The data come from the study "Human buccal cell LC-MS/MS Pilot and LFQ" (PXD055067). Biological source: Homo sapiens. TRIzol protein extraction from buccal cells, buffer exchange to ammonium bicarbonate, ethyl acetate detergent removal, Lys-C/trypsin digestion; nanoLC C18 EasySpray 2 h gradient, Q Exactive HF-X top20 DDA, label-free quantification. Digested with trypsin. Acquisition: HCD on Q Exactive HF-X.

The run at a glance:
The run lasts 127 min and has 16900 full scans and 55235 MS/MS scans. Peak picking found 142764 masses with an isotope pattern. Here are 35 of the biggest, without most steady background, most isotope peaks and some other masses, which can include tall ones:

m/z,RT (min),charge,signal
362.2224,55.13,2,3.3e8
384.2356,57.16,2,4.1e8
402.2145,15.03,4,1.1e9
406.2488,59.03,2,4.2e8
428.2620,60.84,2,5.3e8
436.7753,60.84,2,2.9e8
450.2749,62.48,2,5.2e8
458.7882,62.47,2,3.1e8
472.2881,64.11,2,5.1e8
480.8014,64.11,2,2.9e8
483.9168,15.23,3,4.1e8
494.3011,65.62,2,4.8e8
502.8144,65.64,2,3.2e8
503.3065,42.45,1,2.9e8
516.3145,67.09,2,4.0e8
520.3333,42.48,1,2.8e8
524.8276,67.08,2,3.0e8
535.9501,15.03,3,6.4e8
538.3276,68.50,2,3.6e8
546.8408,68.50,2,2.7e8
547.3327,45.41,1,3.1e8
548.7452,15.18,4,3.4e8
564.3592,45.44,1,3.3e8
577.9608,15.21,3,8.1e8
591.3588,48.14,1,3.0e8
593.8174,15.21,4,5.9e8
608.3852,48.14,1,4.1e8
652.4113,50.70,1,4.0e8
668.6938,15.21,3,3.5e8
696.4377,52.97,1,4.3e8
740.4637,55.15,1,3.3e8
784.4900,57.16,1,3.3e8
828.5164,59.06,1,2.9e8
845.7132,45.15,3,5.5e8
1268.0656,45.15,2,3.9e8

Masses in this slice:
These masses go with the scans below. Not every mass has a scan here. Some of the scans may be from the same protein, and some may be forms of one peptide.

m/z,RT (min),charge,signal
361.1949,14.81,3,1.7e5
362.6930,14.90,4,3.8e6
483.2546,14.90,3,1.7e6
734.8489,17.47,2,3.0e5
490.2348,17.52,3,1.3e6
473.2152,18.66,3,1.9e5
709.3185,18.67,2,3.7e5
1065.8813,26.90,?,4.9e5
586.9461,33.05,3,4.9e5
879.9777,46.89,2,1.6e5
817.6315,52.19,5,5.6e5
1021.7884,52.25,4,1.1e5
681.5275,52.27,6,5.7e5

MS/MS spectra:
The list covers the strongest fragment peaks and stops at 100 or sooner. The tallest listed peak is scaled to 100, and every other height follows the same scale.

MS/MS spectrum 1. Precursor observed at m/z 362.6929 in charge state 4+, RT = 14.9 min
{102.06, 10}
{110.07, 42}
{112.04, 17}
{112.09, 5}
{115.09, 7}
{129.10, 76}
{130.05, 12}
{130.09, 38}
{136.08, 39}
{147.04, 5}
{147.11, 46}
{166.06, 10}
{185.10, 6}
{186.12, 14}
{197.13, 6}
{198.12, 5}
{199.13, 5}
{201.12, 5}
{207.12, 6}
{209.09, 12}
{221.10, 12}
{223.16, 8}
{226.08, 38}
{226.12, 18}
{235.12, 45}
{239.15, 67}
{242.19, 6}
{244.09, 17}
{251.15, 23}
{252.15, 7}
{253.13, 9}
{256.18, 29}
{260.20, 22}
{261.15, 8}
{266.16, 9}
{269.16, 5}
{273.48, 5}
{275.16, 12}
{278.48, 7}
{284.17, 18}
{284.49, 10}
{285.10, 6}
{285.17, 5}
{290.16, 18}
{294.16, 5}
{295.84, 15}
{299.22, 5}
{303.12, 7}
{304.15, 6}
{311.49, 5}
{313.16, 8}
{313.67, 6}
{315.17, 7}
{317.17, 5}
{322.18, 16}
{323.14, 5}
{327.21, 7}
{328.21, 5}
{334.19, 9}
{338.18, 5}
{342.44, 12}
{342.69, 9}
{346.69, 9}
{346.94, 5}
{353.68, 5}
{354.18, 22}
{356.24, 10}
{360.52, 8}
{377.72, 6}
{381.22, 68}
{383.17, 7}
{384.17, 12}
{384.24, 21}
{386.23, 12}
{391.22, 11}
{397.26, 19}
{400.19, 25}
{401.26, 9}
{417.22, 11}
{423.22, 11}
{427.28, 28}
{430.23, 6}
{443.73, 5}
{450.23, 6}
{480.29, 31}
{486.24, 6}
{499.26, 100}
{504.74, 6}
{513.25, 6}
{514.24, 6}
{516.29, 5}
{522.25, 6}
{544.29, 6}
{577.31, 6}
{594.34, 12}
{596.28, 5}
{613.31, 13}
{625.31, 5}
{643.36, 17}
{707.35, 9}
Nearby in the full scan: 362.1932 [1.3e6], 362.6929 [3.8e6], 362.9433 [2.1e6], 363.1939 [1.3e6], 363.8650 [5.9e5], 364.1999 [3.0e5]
Annotation:
mz,ion
499.26,b5
129.10,y1-H2O
239.15,b2-NH3
147.11,y1
110.07,imm. H
136.08,imm. Y
130.09,y1-NH3
480.29,y4-CH4SO
256.18,b2
400.19,int RAGD
260.20,y2
354.18,y5²⁺
384.24,b4
397.26,y3
244.09,int AGD
643.36,y5-CH4SO
322.18,y5-CH4SO²⁺
613.31,b6
356.24,a4
346.69,precursor-CH4SO⁴⁺
707.35,y5
327.21,b3
242.19,y2-H2O
450.23,y11³⁺
544.29,y4
199.13,y3²⁺
299.22,a3
596.28,b6-NH3
317.17,y7³⁺
112.09,imm. R-NH3
443.73,b8-H2O²⁺
285.17,int RAG
346.94,precursor-CH4SO⁴⁺ isotope
Possible sequences:
* VRAGDNKYM(+15.99)HLK | high, 99%
Source protein: Cystatin-A (CSTA, P01040)

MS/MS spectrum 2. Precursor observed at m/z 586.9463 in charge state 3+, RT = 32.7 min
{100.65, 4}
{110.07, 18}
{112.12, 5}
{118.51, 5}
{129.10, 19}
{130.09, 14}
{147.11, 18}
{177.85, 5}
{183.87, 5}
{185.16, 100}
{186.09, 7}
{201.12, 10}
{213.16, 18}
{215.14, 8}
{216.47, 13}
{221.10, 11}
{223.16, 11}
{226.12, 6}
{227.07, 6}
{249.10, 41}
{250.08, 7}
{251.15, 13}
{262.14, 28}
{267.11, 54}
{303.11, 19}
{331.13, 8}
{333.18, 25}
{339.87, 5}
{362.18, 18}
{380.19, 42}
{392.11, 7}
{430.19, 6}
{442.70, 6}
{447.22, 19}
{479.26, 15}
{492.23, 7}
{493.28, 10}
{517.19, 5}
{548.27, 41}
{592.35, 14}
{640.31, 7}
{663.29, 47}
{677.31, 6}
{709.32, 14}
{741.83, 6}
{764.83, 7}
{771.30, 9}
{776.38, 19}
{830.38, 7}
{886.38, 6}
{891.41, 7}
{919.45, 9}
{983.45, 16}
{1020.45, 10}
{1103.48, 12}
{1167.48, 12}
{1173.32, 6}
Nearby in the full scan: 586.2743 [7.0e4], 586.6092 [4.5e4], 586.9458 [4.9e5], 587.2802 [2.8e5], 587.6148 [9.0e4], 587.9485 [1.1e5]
Annotation:
mz,ion
185.16,a2
267.11,int EH
663.29,y6
380.19,int IEH
249.10,int EH-H2O
548.27,y5
262.14,y2
333.18,y3
129.10,y1-H2O
447.22,y4
776.38,y7
362.18,int IEH-H2O
110.07,imm. H
147.11,y1
213.16,b2
983.45,b8
479.26,b4
592.35,b5
709.32,y12²⁺
130.09,y1-NH3
251.15,int HI
1103.48,y10-CH4SO
1167.48,y10
223.16,int HI-CO
1020.45,y9
493.28,int IEHI
919.45,b8-CH4SO
331.13,int DTN
830.38,y14²⁺
392.11,int M(+15.99)ED
492.23,b8²⁺
764.83,y13-H2O²⁺
891.41,y8
186.09,int NA
677.31,y12-CH4SO²⁺
430.19,y4-NH3
Possible sequences:
* VIEHIM(+15.99)EDLDTNADK | high, 99%
Source protein: Protein S100-A9 (S100A9, P06702)

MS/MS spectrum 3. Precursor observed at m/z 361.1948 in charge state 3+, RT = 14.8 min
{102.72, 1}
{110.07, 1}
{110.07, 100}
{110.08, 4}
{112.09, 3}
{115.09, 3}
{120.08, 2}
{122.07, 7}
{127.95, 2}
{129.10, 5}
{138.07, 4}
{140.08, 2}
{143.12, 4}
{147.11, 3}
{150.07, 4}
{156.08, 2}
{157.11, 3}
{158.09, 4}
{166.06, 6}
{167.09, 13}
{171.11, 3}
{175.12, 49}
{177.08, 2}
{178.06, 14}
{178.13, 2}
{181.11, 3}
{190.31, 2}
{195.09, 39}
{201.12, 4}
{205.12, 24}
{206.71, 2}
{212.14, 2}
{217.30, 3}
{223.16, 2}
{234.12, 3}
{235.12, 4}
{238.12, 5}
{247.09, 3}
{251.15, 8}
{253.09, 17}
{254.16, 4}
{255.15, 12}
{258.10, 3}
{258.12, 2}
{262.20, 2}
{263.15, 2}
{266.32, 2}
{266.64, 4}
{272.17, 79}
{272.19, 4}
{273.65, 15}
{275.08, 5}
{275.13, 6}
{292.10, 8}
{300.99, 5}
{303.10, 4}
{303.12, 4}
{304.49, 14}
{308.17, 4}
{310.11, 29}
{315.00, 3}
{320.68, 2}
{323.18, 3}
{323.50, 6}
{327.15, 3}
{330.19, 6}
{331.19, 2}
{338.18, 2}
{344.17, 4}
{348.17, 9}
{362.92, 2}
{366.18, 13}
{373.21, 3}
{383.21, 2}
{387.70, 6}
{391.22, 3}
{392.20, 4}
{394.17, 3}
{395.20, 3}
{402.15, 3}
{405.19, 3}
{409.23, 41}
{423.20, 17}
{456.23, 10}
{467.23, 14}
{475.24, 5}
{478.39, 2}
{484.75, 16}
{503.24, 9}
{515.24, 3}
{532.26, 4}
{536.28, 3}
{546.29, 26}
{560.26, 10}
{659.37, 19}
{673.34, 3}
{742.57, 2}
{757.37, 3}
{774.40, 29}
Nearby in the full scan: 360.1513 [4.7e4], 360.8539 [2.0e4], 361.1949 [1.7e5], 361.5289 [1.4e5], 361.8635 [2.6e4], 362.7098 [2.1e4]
Annotation:
mz,ion
110.07,imm. H
175.12,y1
774.40,y7
546.29,y5
484.75,y9²⁺
273.65,y5²⁺
304.49,y8³⁺
366.18,int HLD
456.23,y8²⁺
323.50,y9³⁺
387.70,y7²⁺
143.12,a2
308.17,b3
158.09,y1-NH3
757.37,y7-NH3
171.11,b2
536.28,b5
157.11,y1-H2O
112.09,imm. R-NH3
Possible sequences:
* LGHLDLSGNR | low, 50%
* LGHDLLSGNR | very low, 5%
These differ by one swap of neighbours.
Source protein: Leucine-rich alpha-2-glycoprotein (LRG1, P02750), if the peptide is right

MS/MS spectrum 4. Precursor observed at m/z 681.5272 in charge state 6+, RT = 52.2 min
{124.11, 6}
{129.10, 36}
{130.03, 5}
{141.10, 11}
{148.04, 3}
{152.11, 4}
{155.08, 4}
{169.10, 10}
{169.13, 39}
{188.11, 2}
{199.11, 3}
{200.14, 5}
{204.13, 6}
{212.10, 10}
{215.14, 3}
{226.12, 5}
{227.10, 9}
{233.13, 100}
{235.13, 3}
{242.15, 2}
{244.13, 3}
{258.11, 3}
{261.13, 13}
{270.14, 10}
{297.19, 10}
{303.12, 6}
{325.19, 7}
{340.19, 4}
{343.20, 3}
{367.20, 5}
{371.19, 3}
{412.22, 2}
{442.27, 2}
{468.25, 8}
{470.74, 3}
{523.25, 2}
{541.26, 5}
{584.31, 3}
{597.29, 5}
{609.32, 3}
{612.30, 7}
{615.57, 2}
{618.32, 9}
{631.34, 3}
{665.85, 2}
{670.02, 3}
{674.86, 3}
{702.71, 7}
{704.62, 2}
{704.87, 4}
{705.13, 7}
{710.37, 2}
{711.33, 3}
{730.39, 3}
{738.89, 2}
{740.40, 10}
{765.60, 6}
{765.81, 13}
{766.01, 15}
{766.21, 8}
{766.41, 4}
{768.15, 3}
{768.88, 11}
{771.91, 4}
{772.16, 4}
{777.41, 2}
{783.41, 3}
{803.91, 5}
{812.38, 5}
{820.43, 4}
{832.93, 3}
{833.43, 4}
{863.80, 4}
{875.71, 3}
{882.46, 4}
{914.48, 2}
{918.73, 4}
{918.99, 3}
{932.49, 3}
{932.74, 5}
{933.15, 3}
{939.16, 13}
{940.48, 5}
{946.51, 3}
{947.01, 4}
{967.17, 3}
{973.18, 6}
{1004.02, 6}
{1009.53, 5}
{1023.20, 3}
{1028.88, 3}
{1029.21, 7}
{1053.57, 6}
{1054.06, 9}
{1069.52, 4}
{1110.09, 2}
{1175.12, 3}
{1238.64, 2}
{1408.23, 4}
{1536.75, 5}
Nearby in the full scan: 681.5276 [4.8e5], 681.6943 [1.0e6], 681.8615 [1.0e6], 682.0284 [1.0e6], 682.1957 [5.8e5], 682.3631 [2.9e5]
Annotation:
mz,ion
233.13,a2
129.10,y1-H2O
261.13,b2
939.16,y24³⁺
768.88,y13²⁺
740.40,y19³⁺
212.10,int PGG
297.19,int AKP
270.14,int PAT
1054.06,y18²⁺ isotope
468.25,y4
325.19,int IPGG
702.71,y18³⁺
1029.21,y27³⁺ isotope
204.13,y2
1053.57,y18²⁺
1004.02,y17²⁺
812.38,y7
940.48,y8
541.26,int PGGLSE
1536.75,y13
367.20,y3
597.29,y5
863.80,y22³⁺
1408.23,y24²⁺
947.01,y16²⁺ isotope
1069.52,y9
833.43,y14²⁺ isotope
882.46,y15²⁺
340.19,int PEI
631.34,y16³⁺
371.19,int EIQ
1028.88,y27³⁺
946.51,y16²⁺
783.41,y20³⁺
343.20,int VDK
832.93,y14²⁺
711.33,y6
470.74,y8²⁺
412.22,int PGGLS
1238.64,y21²⁺
710.37,int PEIQEI
442.27,int VDKV
1110.09,y19²⁺
Possible sequences:
* M(+15.99)IPGGLSEAKPATPEIQEIVDKVKPQLEEKTNETYGK | high, 99%
Source protein: Cystatin-A (CSTA, P01040)

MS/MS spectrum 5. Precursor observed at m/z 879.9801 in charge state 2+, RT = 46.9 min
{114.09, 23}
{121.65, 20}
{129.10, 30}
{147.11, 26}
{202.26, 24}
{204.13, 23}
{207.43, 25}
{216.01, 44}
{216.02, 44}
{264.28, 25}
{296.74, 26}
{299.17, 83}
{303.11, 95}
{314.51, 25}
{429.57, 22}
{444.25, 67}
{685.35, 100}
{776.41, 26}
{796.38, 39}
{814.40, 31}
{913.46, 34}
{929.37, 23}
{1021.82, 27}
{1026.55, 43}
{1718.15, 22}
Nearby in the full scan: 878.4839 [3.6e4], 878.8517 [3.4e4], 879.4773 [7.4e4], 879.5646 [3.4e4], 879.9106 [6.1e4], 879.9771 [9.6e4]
Annotation:
mz,ion
685.35,y7
299.17,b3
444.25,y4
1026.55,y10
796.38,y8-H2O
913.46,y9
814.40,y8
129.10,y1-H2O
147.11,y1
Possible sequences:
* LGQYIRLVEPGSPAEK selected as M+2 | medium, 80%
* LGQ(+0.98)YIRLVEPGSPAEK selected as M+1 | very low, 10%
A deamidated peptide is hard to tell from a heavier isotope of the unmodified one.
Source protein: Na(+)/H(+) exchange regulatory cofactor NHE-RF1 (NHERF1, O14745)

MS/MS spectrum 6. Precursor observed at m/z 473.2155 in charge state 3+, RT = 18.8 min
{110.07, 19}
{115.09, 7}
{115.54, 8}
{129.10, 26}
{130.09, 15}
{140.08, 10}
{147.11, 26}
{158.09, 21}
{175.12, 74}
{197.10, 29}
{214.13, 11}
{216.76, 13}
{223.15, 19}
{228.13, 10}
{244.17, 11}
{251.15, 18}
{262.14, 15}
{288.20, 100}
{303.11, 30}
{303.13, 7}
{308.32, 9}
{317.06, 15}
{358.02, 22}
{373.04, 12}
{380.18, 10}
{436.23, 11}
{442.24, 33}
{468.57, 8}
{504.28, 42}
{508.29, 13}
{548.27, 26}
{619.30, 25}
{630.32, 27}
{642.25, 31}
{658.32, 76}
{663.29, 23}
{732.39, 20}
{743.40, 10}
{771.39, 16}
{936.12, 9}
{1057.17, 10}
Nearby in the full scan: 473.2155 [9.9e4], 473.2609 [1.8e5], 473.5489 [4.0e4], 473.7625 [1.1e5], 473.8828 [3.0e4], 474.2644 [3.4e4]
Against scan 2, the neutral mass is about 341.19 Da lighter. Shared peaks include that scan's y1, y2, y5 and y6. Shifted by that mass: scan 2's b5 to 251.15 (b2 here), b8 to 642.25 (b5 here).
Annotation:
mz,ion
642.25,b5
548.27,y5
147.11,y1
129.10,y1-H2O
663.29,y6
223.15,a2
110.07,imm. H
251.15,b2
262.14,y2
130.09,y1-NH3
380.18,b3-H2O
Possible sequences:
* HIM(+15.99)EDLDTNADK | high, 99%
Source protein: Protein S100-A9 (S100A9, P06702)

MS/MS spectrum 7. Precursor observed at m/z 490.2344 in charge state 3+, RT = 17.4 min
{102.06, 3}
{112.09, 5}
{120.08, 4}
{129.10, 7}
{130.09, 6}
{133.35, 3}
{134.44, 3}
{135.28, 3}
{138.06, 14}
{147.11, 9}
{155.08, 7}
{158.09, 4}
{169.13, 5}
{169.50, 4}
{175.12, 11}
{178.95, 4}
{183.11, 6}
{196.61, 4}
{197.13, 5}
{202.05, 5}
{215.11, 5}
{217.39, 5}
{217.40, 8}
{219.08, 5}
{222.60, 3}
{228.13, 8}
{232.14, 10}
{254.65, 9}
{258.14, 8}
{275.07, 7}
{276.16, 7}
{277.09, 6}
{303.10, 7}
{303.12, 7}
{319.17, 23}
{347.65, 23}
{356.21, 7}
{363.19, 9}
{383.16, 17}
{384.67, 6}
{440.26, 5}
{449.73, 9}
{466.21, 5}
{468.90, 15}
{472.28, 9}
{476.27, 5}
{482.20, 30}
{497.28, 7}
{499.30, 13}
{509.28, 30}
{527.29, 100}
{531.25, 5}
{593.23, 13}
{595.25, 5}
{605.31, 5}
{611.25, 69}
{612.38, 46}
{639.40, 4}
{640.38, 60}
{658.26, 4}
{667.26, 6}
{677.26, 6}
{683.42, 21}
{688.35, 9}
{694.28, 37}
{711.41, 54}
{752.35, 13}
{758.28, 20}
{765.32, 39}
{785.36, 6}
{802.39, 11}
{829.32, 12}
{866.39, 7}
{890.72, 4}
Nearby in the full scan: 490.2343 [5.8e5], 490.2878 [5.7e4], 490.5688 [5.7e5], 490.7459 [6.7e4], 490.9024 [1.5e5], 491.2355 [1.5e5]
Annotation:
mz,ion
527.29,b5
611.25,y5
640.38,b6
711.41,b7
612.38,a6
765.32,y7-CH4SO
694.28,y6-CH4SO
509.28,b5-H2O
482.20,y4
319.17,y3
683.42,a7
758.28,y6
468.90,precursor-CH4SO³⁺
593.23,y5-H2O
499.30,a5
829.32,y7
175.12,y1
232.14,y2
356.21,b7²⁺
277.09,int M(+15.99)E
169.13,int PV-CO
112.09,imm. R-NH3
219.08,int AM(+15.99)
215.11,y2-NH3
440.26,b4
197.13,int PV
158.09,y1-NH3
102.06,imm. E
Possible sequences:
* RPVSSIAM(+15.99)EM(+31.99)SGR | fairly high, 90%
Source protein: Mucin-21 (MUC21, Q5SSG8)

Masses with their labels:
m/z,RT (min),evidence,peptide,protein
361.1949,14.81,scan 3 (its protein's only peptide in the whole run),LGHLDLSGNR (only a guess),"LRG1, if the peptide is right (rests on one peptide)"
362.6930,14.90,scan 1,VRAGDNKYM(+15.99)HLK,CSTA
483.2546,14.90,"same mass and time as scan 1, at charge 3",VRAGDNKYM(+15.99)HLK,CSTA
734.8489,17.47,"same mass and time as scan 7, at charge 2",RPVSSIAM(+15.99)EM(+31.99)SGR,MUC21
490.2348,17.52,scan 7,RPVSSIAM(+15.99)EM(+31.99)SGR,MUC21
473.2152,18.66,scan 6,HIM(+15.99)EDLDTNADK,S100A9
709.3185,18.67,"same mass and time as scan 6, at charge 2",HIM(+15.99)EDLDTNADK,S100A9
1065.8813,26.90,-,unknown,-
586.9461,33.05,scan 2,VIEHIM(+15.99)EDLDTNADK,S100A9
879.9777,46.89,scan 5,LGQYIRLVEPGSPAEK selected as M+2 (uncertain),NHERF1
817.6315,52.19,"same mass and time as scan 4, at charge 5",M(+15.99)IPGGLSEAKPATPEIQEIVDKVKPQLEEKTNETYGK,CSTA
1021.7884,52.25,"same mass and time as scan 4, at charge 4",M(+15.99)IPGGLSEAKPATPEIQEIVDKVKPQLEEKTNETYGK,CSTA
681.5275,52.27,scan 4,M(+15.99)IPGGLSEAKPATPEIQEIVDKVKPQLEEKTNETYGK,CSTA

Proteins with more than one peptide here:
- Scans 1 and 4: 2 peptides of Cystatin-A (CSTA, P01040). These scans cover residues 1-37 and 57-68 of its 98 residues.
- Scans 2 and 6: 2 peptides of Protein S100-A9 (S100A9, P06702). These scans cover residues 58-72 of its 114 residues.